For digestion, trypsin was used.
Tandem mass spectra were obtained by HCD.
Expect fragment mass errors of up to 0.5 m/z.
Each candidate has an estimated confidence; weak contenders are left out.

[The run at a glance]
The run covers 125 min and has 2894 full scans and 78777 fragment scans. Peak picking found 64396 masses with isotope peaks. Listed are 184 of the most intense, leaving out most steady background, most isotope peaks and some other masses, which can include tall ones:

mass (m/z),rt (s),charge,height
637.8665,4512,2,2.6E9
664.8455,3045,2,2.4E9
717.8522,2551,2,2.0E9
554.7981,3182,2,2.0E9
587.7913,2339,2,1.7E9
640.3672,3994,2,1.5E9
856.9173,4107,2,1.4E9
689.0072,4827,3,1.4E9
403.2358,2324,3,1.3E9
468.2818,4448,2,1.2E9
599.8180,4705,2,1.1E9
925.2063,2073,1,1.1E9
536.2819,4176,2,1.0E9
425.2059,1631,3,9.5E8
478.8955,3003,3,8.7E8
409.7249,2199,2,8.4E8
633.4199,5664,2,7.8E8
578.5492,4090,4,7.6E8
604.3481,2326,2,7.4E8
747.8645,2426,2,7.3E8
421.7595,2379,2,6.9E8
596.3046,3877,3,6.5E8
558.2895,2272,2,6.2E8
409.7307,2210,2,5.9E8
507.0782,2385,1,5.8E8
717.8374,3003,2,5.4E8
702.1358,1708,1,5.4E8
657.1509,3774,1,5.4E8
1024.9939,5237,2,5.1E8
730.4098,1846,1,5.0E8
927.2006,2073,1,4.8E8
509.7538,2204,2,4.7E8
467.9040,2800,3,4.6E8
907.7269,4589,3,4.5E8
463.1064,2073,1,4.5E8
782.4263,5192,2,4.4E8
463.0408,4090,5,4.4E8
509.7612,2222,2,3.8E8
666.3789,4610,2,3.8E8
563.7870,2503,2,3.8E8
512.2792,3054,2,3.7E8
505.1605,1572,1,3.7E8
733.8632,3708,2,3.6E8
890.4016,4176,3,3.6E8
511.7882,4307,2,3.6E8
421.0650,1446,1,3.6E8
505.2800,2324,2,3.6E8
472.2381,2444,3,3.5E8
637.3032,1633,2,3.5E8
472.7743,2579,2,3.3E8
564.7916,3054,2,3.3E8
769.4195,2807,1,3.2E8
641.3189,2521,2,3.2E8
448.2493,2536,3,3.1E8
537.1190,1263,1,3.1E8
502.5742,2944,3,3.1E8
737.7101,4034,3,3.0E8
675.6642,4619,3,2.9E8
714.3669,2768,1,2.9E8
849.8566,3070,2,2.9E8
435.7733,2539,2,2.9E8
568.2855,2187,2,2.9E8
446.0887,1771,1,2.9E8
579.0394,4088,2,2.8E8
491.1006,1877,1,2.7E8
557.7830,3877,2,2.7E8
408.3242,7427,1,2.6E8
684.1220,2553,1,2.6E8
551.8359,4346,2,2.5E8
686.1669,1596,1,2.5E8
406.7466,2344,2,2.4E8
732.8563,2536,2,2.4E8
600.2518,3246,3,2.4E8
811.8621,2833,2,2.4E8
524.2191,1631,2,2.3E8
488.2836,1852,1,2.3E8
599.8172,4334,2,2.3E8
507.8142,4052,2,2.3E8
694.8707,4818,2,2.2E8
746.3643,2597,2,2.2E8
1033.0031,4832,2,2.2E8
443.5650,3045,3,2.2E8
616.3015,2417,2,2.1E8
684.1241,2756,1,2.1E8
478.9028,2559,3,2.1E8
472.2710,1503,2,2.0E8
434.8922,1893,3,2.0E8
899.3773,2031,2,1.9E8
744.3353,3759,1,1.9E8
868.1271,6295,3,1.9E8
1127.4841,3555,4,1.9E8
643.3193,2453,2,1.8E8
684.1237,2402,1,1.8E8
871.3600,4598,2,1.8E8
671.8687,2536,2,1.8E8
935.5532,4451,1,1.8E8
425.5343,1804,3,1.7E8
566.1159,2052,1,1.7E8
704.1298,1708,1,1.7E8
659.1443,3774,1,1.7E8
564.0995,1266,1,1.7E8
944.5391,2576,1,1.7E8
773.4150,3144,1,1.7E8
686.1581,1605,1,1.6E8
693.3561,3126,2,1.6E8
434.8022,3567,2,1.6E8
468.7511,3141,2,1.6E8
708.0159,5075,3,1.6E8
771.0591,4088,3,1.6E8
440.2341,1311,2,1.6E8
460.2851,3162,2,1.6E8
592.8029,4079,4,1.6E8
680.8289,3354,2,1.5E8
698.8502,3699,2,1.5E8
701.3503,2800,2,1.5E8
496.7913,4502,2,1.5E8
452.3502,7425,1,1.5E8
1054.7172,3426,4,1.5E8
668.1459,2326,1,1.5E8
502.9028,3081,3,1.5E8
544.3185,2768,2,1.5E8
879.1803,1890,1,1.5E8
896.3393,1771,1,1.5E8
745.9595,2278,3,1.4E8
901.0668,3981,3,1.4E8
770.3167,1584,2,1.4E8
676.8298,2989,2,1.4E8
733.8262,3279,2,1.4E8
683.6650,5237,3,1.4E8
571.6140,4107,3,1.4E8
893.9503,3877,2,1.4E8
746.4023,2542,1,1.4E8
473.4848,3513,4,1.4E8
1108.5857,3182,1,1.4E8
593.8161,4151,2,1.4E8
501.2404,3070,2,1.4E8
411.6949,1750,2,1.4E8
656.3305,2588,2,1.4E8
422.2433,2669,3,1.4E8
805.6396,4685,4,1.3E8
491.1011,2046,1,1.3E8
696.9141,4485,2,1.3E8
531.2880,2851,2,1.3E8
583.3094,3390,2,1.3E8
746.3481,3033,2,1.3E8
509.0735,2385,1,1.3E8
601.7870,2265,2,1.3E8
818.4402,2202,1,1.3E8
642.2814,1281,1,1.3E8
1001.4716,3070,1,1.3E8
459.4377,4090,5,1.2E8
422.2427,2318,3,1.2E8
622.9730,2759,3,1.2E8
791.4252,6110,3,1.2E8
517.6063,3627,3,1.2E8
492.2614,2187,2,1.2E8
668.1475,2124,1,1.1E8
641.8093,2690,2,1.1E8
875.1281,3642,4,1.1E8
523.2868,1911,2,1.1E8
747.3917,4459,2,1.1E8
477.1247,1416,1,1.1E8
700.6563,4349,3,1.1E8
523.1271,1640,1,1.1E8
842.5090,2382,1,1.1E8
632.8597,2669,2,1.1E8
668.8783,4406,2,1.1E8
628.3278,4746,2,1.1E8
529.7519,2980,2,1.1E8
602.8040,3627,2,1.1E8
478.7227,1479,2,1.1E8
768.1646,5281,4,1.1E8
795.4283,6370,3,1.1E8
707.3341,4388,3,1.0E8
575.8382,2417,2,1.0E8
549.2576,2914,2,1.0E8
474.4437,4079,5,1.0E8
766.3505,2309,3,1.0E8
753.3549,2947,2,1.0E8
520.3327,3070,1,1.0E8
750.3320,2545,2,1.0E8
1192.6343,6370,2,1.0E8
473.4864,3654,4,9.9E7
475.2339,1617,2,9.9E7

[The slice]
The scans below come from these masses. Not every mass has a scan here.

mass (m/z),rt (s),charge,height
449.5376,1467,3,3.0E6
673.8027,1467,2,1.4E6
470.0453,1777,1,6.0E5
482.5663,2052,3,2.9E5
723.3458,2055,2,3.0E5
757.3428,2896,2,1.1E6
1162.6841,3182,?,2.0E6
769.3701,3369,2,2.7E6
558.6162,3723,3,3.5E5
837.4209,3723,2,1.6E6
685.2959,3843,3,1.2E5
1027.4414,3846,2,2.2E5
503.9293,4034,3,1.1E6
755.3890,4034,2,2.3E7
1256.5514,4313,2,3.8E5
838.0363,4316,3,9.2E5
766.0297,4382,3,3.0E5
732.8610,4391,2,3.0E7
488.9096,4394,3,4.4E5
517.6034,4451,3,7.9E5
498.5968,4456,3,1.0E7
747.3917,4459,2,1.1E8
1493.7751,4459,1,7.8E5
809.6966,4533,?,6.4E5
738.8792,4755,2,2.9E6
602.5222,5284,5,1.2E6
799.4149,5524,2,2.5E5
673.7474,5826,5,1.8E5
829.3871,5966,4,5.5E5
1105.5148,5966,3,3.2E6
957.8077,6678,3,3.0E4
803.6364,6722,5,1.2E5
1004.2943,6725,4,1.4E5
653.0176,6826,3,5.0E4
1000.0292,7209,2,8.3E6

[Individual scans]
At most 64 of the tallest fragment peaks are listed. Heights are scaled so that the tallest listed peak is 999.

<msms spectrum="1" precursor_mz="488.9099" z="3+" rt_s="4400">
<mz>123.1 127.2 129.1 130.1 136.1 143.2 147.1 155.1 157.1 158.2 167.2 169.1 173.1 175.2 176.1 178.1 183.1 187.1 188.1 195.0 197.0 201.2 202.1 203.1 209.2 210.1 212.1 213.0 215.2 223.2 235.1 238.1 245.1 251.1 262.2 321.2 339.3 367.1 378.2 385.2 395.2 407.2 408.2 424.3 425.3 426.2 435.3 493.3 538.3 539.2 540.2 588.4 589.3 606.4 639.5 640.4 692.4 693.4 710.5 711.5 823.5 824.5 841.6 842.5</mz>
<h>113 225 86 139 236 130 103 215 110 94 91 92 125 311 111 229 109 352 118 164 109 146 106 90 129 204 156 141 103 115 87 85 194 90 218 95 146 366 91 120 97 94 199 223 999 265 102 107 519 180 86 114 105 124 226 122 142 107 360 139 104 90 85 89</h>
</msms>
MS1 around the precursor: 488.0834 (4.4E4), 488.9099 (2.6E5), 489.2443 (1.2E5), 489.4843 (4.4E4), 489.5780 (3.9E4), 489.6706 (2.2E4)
Ranking:
* GPGPDSLMATLYSR [almost certain]
Fragment ions:
y1 175.2
y2 262.2
y3 425.3
y4 538.3
y5 639.5
y6 710.5
b2 155.1
b3 212.1
b5 424.3
b8²⁺ 378.2
y1-H2O 157.1
y2-NH3 245.1
y3-NH3 408.2
y6-H2O 692.4
a2 127.2
y3-H2O or b5-NH3 407.2
immonium Y 136.1
y3 M+1 426.2
y4 M+1 539.2
y5 M+1 640.4
y6 M+1 711.5

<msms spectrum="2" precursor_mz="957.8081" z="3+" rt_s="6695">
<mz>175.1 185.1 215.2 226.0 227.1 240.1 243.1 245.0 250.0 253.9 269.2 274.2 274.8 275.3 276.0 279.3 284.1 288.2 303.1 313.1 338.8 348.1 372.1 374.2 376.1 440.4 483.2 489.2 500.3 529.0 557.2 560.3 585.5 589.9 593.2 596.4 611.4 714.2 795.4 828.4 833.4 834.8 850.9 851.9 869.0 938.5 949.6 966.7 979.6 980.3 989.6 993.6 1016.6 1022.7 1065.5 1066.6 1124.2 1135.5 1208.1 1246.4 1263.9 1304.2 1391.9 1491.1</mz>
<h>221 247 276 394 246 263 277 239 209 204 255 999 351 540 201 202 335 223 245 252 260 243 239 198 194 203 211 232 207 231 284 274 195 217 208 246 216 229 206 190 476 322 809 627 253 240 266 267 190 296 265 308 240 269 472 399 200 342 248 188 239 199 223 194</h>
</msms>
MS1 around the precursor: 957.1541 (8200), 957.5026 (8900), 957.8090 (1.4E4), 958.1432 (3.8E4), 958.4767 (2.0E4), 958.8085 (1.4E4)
Ranking:
* SSPQELGASLAQLVVQQAAC(cam)C(cam)LADAGAR [almost certain]
Fragment ions:
y3 303.1
y4 374.2
y5 489.2
y6 560.3
y8 833.4
y9 993.6
y11 1135.5
y13 1391.9
y15²⁺ 795.4
b17²⁺ 869.0
y1 or b2 175.1

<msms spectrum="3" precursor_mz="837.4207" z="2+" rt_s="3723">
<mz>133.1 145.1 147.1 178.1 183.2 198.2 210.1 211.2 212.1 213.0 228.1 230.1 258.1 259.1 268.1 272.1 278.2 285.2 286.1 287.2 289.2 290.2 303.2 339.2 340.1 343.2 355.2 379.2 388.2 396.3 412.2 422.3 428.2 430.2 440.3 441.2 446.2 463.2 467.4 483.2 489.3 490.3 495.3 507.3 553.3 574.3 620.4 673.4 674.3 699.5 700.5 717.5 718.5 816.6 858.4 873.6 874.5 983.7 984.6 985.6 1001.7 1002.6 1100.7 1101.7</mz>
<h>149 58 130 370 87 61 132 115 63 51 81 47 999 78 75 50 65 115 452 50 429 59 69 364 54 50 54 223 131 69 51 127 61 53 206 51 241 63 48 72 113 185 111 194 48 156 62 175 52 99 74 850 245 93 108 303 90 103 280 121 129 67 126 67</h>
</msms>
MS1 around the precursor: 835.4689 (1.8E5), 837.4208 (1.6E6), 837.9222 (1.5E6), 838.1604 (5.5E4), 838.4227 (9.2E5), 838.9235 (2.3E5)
Ranking:
* (cam)-DLC(cam)QVQGVPLQTMK [more likely than not]
* D(cam)LC(cam)QVQGVPLQTMK [less likely]
Positional isomers that this scan does not fully resolve.
Fragment ions, taking the likeliest candidate:
y1 147.1
y2 278.2
y3 379.2
y4 507.3
y5 620.4
y6 717.5
y7 816.6
y8 873.6
y9 1001.7
y10 1100.7
b2 286.1
b3 446.2
b4 574.3
b5 673.4
b7 858.4
y4-H2O 489.3
y4-NH3 490.3
y6-H2O 699.5
y9-H2O 983.7
y9-NH3 984.6
b2-H2O 268.1
b3-H2O 428.2
a1 145.1
a2 258.1
b5 M+1 674.3
y6 M+1 718.5
y8 M+1 874.5
y9-NH3 M+1 985.6
y9 M+1 1002.6
y10 M+1 1101.7

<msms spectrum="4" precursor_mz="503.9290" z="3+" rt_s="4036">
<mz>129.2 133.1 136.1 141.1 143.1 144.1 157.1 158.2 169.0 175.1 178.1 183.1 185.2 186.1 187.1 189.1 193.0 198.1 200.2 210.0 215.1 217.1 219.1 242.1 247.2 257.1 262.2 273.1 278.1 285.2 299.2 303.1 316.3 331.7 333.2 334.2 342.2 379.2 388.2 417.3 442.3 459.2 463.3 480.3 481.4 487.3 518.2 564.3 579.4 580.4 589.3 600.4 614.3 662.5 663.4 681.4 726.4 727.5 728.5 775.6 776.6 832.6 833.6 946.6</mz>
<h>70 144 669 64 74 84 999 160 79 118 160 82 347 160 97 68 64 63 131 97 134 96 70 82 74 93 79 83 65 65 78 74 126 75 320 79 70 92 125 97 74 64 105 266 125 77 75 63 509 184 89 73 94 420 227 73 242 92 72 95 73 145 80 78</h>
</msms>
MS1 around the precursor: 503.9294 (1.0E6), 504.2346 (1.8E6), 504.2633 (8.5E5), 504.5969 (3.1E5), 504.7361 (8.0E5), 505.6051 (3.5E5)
Ranking:
* AIVDTNGIM(ox)VFGTR [almost certain]
Fragment ions:
y1 175.1
y3 333.2
y4 480.3
y5 579.4
y6 726.4
b2 185.2
b11²⁺ 589.3
y3-NH3 316.3
y4-NH3 463.3
y1-H2O or a2 157.1
b6 or y11²⁺ 614.3
y5 M+1 580.4
y6 M+1 727.5

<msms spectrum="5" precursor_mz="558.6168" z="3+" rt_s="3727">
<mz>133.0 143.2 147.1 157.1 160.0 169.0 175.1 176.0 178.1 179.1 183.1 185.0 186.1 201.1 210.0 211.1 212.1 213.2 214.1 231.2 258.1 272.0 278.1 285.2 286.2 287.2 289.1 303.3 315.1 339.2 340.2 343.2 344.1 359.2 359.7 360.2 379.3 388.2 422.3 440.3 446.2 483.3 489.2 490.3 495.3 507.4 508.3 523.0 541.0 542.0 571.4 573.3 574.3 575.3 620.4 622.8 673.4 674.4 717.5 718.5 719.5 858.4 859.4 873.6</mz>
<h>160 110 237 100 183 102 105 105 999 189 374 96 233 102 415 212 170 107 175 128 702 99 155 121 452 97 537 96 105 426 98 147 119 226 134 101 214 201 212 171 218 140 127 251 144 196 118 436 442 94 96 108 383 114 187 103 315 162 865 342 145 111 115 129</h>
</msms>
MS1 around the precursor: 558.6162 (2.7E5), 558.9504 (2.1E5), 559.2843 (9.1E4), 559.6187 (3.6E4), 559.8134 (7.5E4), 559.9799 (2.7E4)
Ranking:
* (cam)-DLC(cam)QVQGVPLQTMK [more likely than not]
Fragment ions:
y1 147.1
y2 278.1
y3 379.3
y4 507.4
y5 620.4
y6 717.5
y8 873.6
b2 286.2
b3 446.2
b4 574.3
b5 673.4
b7 858.4
y4-NH3 490.3
a2 258.1
b4 M+1 575.3
b5 M+1 674.4
y6 M+1 718.5

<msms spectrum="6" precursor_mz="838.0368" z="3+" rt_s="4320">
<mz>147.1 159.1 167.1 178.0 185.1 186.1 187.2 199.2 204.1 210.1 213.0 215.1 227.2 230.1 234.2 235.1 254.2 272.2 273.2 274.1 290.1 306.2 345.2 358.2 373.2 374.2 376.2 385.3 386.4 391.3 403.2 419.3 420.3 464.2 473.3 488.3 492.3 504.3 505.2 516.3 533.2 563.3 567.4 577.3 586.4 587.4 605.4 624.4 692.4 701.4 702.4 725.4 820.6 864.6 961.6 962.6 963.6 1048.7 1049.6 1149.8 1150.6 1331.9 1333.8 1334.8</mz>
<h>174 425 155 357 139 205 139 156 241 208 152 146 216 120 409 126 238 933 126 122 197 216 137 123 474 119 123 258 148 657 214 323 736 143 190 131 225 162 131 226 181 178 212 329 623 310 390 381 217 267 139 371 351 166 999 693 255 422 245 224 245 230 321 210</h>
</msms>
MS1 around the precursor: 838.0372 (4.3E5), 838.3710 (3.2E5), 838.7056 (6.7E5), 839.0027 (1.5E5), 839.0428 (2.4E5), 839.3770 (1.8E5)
Ranking:
* SAIIMMC(cam)PDC(cam)PSTSPYDLSNPR [almost certain]
Fragment ions:
y4 473.3
y5 586.4
y6 701.4
y7 864.6
y8 961.6
y9 1048.7
y12 1333.8
b2 159.1
b4 385.3
b5 516.3
b3-H2O or y2-H2O 254.2
y2 or b3 272.2
y5 M+1 587.4
y6 M+1 702.4
y8 M+1 962.6
y9 M+1 1049.6
y12 M+1 1334.8

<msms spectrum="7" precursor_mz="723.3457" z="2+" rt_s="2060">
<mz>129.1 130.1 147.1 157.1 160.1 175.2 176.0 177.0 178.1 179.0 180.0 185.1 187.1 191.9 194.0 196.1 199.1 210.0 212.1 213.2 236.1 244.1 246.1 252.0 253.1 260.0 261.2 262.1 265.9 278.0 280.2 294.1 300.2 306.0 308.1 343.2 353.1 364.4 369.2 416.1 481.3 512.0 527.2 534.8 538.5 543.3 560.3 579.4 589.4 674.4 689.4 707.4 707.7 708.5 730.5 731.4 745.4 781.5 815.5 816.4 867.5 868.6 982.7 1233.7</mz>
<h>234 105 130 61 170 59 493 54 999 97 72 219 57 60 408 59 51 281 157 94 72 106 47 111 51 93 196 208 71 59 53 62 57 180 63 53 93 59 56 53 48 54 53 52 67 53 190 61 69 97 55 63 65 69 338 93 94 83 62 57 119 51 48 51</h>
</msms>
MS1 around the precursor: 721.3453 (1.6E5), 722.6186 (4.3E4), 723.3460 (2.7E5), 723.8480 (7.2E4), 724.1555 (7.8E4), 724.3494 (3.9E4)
Ranking:
* VLSAAHC(cam)FPSDNK [almost certain]
Fragment ions:
y1 147.1
y2 261.2
y5 560.3
y6 707.4
y7 867.5
y11 1233.7
b2 213.2
b3 300.2
b6 579.4
y1-H2O 129.1
y2-NH3 244.1
y5-NH3 543.3
y6-H2O 689.4
b4-H2O 353.1
a2 185.1
a4 343.2

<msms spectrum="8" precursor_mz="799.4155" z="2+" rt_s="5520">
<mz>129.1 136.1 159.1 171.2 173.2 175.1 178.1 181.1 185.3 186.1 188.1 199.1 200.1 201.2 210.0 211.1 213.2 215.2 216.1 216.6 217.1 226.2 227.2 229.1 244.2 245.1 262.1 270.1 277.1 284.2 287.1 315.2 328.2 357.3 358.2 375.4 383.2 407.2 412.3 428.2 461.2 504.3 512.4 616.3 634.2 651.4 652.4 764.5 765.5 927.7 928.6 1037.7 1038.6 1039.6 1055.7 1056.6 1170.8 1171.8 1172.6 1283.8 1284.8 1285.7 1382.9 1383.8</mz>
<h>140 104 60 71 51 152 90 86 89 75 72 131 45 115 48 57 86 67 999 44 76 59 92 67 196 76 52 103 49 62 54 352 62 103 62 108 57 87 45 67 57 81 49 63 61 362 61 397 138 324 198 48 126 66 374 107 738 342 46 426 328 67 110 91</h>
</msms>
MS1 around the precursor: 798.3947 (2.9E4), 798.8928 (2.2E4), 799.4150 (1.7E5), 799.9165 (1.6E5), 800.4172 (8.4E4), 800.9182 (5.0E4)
Ranking:
* TNVLDQYIFELSR [almost certain]
Fragment ions:
y1 175.1
y2 262.1
y3 375.4
y4 504.3
y5 651.4
y6 764.5
y7 927.7
y8 1055.7
y9 1170.8
y10 1283.8
y11 1382.9
b2 216.1
b3 315.2
y2-H2O 244.2
y3-H2O 357.3
y8-H2O 1037.7
y8-NH3 1038.6
b2-NH3 199.1
a2 188.1
immonium Y 136.1
y5 M+1 652.4
y6 M+1 765.5
y7 M+1 928.6
y8-NH3 M+1 1039.6
y8 M+1 1056.6
y9 M+1 1171.8
y10 M+1 1284.8
y11 M+1 1383.8

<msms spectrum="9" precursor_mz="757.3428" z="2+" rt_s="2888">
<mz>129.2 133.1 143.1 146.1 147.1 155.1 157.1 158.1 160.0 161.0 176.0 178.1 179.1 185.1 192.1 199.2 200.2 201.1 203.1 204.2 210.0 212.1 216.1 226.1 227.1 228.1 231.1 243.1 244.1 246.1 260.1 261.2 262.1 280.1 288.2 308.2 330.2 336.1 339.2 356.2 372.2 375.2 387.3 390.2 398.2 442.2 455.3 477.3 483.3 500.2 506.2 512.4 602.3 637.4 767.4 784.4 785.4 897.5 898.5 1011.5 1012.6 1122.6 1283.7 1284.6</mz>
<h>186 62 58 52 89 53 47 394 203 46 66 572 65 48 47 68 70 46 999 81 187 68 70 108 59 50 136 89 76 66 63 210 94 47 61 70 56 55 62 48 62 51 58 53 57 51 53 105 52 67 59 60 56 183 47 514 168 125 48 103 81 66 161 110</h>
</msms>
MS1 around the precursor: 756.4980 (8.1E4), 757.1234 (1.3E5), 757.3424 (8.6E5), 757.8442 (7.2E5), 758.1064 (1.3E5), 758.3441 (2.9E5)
Ranking:
* MVGSQNIFC(cam)SENK [almost certain]
Fragment ions:
y1 147.1
y2 261.2
y3 390.2
y4 477.3
y5 637.4
y6 784.4
y7 897.5
y8 1011.5
y11 1283.7
b2 231.1
b3 288.2
b4 375.2
y1-H2O 129.2
y2-H2O 243.1
y3-H2O 372.2
y6-NH3 767.4
y9-NH3 1122.6
a2 203.1
a3 260.1
y6 M+1 785.4
y7 M+1 898.5
y8 M+1 1012.6
y11 M+1 1284.6

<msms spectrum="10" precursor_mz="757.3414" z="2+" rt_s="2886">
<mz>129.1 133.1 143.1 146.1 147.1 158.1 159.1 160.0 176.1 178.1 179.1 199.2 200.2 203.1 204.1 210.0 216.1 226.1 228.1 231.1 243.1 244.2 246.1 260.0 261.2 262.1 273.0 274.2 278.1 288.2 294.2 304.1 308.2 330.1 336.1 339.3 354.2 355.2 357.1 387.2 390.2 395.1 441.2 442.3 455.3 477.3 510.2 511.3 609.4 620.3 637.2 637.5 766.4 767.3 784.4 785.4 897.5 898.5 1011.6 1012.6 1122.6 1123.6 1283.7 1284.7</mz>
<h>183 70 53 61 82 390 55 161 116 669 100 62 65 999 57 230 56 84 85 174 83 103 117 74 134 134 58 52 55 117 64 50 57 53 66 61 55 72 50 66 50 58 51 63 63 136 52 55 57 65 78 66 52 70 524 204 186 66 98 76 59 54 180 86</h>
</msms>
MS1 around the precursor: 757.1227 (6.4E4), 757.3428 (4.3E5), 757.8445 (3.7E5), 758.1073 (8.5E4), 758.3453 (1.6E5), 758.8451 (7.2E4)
The same precursor as scan 9 and at about the same time. Shared peaks include scan 9's y2, y3, y4, y5, y6, y7, y8 and y11.
Ranking:
* MVGSQNIFC(cam)SENK [almost certain]
Fragment ions:
y1 147.1
y2 261.2
y3 390.2
y4 477.3
y5 637.2
y6 784.4
y7 897.5
y8 1011.6
y11 1283.7
b2 231.1
b3 288.2
y1-H2O 129.1
y2-H2O 243.1
y2-NH3 244.2
y5-NH3 620.3
y6-H2O 766.4
y6-NH3 767.3
y9-NH3 1122.6
b4-H2O 357.1
a2 203.1
y6 M+1 785.4
y7 M+1 898.5
y8 M+1 1012.6
y11 M+1 1284.7

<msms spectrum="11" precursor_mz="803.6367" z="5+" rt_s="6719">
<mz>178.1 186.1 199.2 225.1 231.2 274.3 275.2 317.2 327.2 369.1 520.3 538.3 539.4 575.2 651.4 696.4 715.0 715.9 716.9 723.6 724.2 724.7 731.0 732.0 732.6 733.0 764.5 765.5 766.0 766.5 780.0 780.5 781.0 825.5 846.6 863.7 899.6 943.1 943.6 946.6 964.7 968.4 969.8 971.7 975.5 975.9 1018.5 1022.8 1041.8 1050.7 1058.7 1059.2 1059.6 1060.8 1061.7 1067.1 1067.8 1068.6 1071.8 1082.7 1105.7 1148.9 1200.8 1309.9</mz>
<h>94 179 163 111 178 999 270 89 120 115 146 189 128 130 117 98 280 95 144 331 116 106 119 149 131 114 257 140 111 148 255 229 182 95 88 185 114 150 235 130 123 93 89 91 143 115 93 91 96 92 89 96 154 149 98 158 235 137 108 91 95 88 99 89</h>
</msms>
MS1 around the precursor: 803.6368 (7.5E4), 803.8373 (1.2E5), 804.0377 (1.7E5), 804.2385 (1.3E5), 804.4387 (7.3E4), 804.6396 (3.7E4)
Ranking:
* LLSHSLLVTLAC(cam)HLPNDFTPAVHASLDKFLANVSTVL [highly likely]
Fragment ions:
y2 231.2
b5 538.3
b6 651.4
b7 764.5
b8 863.7
b9 964.7
b11 1148.9
b11²⁺ 575.2
b13²⁺ 723.6
b14²⁺ 780.0
b17²⁺ 943.1
b22²⁺ 1200.8
b5-H2O 520.3
b10-H2O 1059.6
a2 199.2
b9-H2O or y9-NH3 946.6
b19²⁺ or b29³⁺ 1067.1
b7 M+1 765.5

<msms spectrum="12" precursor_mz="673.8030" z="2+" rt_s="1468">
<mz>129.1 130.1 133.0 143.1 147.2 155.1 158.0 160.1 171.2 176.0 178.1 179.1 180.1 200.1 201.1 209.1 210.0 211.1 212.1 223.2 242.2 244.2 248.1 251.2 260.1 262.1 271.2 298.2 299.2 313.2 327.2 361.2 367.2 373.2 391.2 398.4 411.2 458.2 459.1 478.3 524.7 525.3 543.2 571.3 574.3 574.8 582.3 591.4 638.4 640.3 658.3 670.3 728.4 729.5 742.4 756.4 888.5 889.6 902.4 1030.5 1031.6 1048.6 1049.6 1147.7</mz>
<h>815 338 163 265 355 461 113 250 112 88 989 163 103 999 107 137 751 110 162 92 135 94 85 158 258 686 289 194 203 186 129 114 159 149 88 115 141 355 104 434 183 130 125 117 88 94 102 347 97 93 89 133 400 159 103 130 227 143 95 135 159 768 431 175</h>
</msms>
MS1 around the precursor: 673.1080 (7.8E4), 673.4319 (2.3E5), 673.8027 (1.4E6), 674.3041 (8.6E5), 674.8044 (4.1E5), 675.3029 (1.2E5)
Ranking:
* AGAVC(cam)C(cam)HLSEDK [highly likely]
Fragment ions:
y1 147.2
y2 262.1
y3 391.2
y4 478.3
y5 591.4
y6 728.4
y7 888.5
y8 1048.6
y9 1147.7
y11²⁺ 638.4
b2 129.1
b3 200.1
b4 299.2
b7 756.4
y2-H2O 244.2
y3-H2O 373.2
y8-H2O 1030.5
a4 271.2
y5-NH3 or y9²⁺ 574.3
y6 M+1 729.5
y7 M+1 889.6
y8 M+1 1049.6

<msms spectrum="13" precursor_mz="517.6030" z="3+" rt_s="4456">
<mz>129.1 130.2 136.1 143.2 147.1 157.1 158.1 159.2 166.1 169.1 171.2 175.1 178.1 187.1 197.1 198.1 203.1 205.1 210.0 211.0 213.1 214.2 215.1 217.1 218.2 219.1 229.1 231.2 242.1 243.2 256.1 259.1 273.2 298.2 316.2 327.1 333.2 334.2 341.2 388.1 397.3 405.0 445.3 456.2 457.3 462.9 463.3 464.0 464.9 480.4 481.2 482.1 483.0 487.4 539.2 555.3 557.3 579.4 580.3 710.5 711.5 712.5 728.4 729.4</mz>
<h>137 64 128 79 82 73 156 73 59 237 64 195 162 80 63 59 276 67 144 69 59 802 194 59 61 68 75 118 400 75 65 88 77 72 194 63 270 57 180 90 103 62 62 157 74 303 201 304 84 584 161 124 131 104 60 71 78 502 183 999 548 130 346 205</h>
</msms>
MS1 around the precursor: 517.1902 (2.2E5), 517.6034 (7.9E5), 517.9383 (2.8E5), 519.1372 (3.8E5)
Relative to scan 4, the neutral mass is about 41.02 Da heavier. Shared peaks include scan 4's y1, y3, y4 and y5.
Ranking:
* (cam)-AIVDTNGIMVFGTR [more likely than not]
Fragment ions:
y1 175.1
y3 333.2
y4 480.4
y5 579.4
y6 710.5
b1 129.1
b2 242.1
b3 341.2
b4 456.2
b5 557.3
b7 728.4
y1-H2O 157.1
y1-NH3 158.1
y3-NH3 316.2
a2 214.2
y4 M+1 481.2
y5 M+1 580.3
y6 M+1 711.5
b7 M+1 729.4

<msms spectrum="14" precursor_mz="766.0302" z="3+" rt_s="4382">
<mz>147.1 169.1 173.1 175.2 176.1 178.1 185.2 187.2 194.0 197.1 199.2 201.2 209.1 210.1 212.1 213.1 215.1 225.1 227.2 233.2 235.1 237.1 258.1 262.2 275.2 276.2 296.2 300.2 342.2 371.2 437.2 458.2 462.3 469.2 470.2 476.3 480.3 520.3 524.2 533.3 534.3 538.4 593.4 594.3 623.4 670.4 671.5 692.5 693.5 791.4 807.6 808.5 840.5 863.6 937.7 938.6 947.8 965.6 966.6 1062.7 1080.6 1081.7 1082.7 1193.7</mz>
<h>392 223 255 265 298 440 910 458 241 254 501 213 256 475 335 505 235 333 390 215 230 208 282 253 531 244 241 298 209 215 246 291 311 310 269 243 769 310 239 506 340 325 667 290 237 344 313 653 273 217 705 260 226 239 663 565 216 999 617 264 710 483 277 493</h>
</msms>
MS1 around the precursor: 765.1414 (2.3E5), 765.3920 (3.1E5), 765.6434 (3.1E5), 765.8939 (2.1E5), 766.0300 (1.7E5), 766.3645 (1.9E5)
Ranking: none found

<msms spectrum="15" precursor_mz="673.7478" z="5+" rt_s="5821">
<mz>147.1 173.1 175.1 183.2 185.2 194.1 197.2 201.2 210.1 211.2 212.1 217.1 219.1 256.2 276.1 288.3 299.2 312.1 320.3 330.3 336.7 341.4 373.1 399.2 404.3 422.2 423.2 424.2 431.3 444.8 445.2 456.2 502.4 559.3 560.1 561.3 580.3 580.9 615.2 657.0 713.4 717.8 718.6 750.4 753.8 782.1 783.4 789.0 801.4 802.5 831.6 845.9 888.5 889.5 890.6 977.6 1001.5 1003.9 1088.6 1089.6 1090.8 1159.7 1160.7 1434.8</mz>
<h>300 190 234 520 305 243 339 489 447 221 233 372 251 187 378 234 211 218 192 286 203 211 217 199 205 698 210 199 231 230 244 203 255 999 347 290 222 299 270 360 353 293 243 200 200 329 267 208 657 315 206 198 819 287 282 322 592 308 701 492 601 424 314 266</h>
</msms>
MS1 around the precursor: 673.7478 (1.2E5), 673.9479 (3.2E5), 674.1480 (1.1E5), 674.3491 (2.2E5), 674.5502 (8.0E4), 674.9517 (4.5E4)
Ranking: not identified

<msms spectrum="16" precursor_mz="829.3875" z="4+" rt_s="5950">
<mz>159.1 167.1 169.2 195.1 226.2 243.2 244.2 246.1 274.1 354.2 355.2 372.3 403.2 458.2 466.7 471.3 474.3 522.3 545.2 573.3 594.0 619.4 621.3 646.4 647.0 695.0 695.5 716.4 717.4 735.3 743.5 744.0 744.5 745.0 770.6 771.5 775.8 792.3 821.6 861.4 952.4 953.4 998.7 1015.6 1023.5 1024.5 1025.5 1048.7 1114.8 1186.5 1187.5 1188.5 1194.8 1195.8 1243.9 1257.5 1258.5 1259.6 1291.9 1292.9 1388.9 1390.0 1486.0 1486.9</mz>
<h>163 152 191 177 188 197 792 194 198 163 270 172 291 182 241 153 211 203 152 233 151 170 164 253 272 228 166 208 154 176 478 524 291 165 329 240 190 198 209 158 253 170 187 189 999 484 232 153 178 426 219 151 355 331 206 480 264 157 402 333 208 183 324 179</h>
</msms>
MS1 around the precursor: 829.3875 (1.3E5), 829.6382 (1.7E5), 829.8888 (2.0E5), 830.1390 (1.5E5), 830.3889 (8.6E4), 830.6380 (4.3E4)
Ranking:
* HC(cam)C(cam)YNGC(cam)AYAC(cam)LEAVPPPPVLDWLVQPK [almost certain]
Fragment ions:
y2 244.2
y3 372.3
y4 471.3
y6 770.6
y8 998.7
y10 1194.8
y11 1291.9
y12 1388.9
y13 1486.0
y13²⁺ 743.5
b3 458.2
b4 621.3
b5 735.3
b6 792.3
b7 952.4
b8 1023.5
b9 1186.5
b9²⁺ 594.0
b10 1257.5
y2-H2O 226.2
y3-H2O 354.2
immonium W 159.1
b7 M+1 953.4
b8 M+1 1024.5
b9 M+1 1187.5
y10 M+1 1195.8
b10 M+1 1258.5
y11 M+1 1292.9
y12 M+1 1390.0
y13 M+1 1486.9

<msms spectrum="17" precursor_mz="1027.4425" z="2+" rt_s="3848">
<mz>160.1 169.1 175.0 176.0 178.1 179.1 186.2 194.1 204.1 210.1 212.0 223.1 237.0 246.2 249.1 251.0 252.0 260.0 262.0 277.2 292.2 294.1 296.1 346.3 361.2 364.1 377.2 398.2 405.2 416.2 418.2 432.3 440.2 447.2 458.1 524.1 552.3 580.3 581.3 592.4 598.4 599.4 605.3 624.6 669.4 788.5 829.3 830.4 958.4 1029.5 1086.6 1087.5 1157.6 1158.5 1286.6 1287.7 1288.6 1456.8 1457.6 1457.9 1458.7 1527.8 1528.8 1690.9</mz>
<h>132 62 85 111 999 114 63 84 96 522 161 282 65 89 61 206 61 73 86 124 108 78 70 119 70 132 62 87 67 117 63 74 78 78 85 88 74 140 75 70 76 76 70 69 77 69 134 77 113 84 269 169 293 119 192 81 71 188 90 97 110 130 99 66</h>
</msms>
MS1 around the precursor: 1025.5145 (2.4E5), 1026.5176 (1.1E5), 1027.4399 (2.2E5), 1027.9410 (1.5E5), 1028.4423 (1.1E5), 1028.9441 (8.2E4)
Ranking:
* SYIYAGLEAGAEC(cam)YC(cam)GNR [almost certain]
Fragment ions:
y1 175.0
y5 669.4
y6 829.3
y7 958.4
y8 1029.5
y9 1086.6
y10 1157.6
y11 1286.6
y13 1456.8
y14 1527.8
b2 251.0
b3 364.1
b5 598.4
b5-H2O 580.3
a2 223.1
y3 or b3-H2O 346.3
y6 M+1 830.4
y9 M+1 1087.5
y10 M+1 1158.5
y11 M+1 1287.7
y13 M+1 1457.6
y14 M+1 1528.8

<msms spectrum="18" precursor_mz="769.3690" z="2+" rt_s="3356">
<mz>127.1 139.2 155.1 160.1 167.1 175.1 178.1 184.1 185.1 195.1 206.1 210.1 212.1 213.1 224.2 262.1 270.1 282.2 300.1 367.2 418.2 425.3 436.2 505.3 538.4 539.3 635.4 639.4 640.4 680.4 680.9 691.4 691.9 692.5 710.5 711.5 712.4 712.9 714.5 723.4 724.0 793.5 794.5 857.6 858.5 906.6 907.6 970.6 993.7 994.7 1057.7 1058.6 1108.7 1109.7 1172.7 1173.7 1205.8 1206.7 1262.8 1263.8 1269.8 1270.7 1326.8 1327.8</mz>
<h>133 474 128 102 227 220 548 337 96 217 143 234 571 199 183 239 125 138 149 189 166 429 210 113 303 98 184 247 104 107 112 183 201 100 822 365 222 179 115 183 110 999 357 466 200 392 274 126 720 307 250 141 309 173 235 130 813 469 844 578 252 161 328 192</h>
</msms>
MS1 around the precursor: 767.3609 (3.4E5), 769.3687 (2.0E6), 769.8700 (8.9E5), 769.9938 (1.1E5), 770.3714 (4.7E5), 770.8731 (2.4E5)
Ranking: unknown

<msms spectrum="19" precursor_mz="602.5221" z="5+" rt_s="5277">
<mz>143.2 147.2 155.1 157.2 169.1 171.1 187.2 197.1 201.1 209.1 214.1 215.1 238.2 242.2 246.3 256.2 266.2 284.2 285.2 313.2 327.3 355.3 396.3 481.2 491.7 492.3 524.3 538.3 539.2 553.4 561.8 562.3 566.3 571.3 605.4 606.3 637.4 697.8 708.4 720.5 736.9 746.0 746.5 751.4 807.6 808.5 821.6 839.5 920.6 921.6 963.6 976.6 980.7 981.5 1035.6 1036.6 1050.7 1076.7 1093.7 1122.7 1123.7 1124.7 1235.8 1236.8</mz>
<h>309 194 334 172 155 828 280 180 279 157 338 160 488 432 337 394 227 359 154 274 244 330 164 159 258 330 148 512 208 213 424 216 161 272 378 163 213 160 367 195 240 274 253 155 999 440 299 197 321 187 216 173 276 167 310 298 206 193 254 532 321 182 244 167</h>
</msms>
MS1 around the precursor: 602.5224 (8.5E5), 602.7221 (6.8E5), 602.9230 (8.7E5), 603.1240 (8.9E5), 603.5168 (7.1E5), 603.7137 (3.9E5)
Ranking: unknown

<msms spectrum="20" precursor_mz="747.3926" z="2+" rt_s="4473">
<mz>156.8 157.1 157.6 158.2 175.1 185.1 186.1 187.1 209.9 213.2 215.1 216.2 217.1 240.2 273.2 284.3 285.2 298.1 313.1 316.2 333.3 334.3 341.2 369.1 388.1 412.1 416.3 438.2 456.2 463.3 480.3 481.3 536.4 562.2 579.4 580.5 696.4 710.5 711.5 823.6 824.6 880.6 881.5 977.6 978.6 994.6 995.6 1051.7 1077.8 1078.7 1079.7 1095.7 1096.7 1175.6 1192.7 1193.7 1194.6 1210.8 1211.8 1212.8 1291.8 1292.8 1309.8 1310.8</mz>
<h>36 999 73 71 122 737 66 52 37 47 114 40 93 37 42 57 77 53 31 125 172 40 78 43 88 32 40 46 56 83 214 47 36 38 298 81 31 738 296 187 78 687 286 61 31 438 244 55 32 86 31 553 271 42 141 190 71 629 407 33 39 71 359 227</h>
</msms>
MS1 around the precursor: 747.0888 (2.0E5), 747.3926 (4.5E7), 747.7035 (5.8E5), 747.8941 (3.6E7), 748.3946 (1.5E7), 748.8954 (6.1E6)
Relative to scan 4, this peptide measures about 15.99 Da lighter. Shared peaks include that scan's b2, y1, y3, y4 and y5. Shifted by that mass: that scan's y6 to 710.5.
Ranking:
* AIVDTNGIMVFGTR [almost certain]
Fragment ions:
y1 175.1
y3 333.3
y4 480.3
y5 579.4
y6 710.5
y7 823.6
y8 880.6
y9 994.6
y10 1095.7
y11 1210.8
y12 1309.8
b2 185.1
b3 284.3
y3-NH3 316.2
y4-NH3 463.3
y9-NH3 977.6
y10-H2O 1077.8
y10-NH3 1078.7
y11-H2O 1192.7
y11-NH3 1193.7
y12-NH3 1292.8
a2 157.1
y4 M+1 481.3
y5 M+1 580.5
y6 M+1 711.5
y7 M+1 824.6
y8 M+1 881.5
y9-NH3 M+1 978.6
y9 M+1 995.6
y10-NH3 M+1 1079.7
y10 M+1 1096.7
y11-NH3 M+1 1194.6
y11 M+1 1211.8
y12 M+1 1310.8

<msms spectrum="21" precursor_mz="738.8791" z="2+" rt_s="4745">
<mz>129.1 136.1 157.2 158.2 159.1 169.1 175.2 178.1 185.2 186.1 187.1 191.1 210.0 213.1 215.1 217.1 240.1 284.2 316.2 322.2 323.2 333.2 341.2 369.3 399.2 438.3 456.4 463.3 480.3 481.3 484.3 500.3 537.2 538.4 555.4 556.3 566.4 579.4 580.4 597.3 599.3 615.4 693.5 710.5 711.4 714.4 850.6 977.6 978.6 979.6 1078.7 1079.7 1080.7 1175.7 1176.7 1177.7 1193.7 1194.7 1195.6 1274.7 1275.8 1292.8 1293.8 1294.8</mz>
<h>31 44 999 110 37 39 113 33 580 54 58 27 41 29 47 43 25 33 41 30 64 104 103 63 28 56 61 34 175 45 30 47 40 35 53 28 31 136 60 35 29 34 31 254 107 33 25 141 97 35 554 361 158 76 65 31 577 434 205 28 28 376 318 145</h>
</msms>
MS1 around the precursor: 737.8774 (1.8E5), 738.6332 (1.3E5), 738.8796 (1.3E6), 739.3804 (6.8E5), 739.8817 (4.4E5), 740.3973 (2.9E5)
Compared with scan 20, this peptide measures about 17.03 Da lighter. Shared peaks include scan 20's b2, b3, y1, y3, y4 and y6. Shifted by that mass: scan 20's y9 to 977.6, y10 to 1078.7, y11 to 1193.7, y12 to 1292.8.
Ranking:
* AIVDTN(-nh3)GIMVFGTR [more likely than not]
Fragment ions:
y1 175.2
y3 333.2
y4 480.3
y6 710.5
y9 977.6
y10 1078.7
y11 1193.7
y12 1292.8
b2 185.2
b3 284.2
b4 399.2
b5 500.3
y3-NH3 316.2
y4-NH3 463.3
y11-H2O 1175.7
a2 or y1-H2O 157.2
y5 or b6-H2O 579.4
y4 M+1 481.3
y6 M+1 711.4
y9 M+1 978.6
y10 M+1 1079.7
y11 M+1 1194.7
y12 M+1 1293.8

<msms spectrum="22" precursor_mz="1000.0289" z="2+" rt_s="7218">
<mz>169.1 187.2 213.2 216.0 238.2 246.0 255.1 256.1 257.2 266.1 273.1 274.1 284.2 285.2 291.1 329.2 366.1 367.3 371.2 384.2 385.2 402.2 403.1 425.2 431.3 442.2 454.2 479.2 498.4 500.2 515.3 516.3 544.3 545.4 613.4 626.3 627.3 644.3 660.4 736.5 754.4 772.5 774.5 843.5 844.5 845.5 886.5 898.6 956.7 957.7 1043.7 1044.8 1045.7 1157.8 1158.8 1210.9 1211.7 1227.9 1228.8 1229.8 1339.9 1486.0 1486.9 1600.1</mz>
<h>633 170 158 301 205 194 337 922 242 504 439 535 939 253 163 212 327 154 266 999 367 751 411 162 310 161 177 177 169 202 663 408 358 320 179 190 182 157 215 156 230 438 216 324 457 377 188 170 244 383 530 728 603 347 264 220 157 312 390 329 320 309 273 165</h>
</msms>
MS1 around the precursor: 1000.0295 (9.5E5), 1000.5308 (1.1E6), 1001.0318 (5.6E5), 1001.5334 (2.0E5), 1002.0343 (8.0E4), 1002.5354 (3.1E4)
Ranking:
* (ac)-SGSQLEQAISALIDLFHK [almost certain]
Fragment ions:
y2 284.2
y3 431.3
y4 544.3
y8 956.7
y9 1043.7
y11 1227.9
b2 187.2
b3 274.1
b4 402.2
b5 515.3
b6 644.3
b8 843.5
y2-H2O 266.1
b2-H2O 169.1
b3-H2O 256.1
b4-H2O 384.2
b5-NH3 498.4
b6-H2O 626.3
b7-H2O 754.4
a3 246.0
y6 or b7 772.5
y11-NH3 or b12-NH3 1210.9
b4-H2O M+1 385.2

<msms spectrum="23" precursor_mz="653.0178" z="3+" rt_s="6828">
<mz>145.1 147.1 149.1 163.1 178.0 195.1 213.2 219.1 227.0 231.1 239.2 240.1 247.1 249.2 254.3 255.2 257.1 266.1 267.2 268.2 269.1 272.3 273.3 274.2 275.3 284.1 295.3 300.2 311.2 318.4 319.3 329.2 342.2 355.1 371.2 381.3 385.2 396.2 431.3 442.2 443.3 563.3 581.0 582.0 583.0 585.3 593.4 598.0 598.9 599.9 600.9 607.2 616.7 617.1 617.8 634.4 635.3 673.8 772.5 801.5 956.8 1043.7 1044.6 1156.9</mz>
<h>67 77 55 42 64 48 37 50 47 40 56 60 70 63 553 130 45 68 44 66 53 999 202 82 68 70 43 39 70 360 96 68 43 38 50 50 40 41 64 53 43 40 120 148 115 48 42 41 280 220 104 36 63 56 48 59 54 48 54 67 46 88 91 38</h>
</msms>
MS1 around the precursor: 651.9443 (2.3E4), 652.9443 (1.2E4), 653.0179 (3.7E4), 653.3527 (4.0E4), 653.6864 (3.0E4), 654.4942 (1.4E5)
Compared with scan 22, this peptide measures about 42.01 Da lighter. Shared peaks include scan 22's y3 and y9. Moved by the same mass: scan 22's b2 to 145.1, b8 to 801.5.
Ranking:
* SGSQLEQAISALIDLFHK [highly likely]
Fragment ions:
y1 147.1
y3 431.3
y6 772.5
y9 1043.7
b2 145.1
b8 801.5
b12²⁺ 593.4
b4-H2O 342.2
b6-NH3 585.3

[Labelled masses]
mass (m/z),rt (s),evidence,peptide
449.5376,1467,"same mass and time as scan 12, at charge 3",AGAVC(cam)C(cam)HLSEDK
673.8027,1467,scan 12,AGAVC(cam)C(cam)HLSEDK
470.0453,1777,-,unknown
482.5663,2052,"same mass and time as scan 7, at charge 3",VLSAAHC(cam)FPSDNK
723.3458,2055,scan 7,VLSAAHC(cam)FPSDNK
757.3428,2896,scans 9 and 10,MVGSQNIFC(cam)SENK
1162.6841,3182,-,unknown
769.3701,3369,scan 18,unknown
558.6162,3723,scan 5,(cam)-DLC(cam)QVQGVPLQTMK (uncertain)
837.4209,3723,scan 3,(cam)-DLC(cam)QVQGVPLQTMK (uncertain)
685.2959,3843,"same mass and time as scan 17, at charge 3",SYIYAGLEAGAEC(cam)YC(cam)GNR
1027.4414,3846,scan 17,SYIYAGLEAGAEC(cam)YC(cam)GNR
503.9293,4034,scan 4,AIVDTNGIM(ox)VFGTR
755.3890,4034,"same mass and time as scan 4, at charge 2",AIVDTNGIM(ox)VFGTR
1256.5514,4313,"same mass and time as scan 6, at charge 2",SAIIMMC(cam)PDC(cam)PSTSPYDLSNPR
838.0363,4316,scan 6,SAIIMMC(cam)PDC(cam)PSTSPYDLSNPR
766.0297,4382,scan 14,unknown
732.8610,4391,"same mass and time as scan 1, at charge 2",GPGPDSLMATLYSR
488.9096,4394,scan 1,GPGPDSLMATLYSR
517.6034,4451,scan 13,(cam)-AIVDTNGIMVFGTR (uncertain)
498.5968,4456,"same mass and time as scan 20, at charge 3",AIVDTNGIMVFGTR
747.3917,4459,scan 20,AIVDTNGIMVFGTR
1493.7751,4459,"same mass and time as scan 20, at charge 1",AIVDTNGIMVFGTR
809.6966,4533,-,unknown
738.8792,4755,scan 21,AIVDTN(-nh3)GIMVFGTR (uncertain)
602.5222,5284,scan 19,unknown
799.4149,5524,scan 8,TNVLDQYIFELSR
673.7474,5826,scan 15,unknown
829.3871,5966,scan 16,HC(cam)C(cam)YNGC(cam)AYAC(cam)LEAVPPPPVLDWLVQPK
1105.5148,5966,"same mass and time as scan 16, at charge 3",HC(cam)C(cam)YNGC(cam)AYAC(cam)LEAVPPPPVLDWLVQPK
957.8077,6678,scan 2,SSPQELGASLAQLVVQQAAC(cam)C(cam)LADAGAR
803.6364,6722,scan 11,LLSHSLLVTLAC(cam)HLPNDFTPAVHASLDKFLANVSTVL
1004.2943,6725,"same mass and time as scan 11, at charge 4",LLSHSLLVTLAC(cam)HLPNDFTPAVHASLDKFLANVSTVL
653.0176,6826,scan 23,SGSQLEQAISALIDLFHK
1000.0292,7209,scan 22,(ac)-SGSQLEQAISALIDLFHK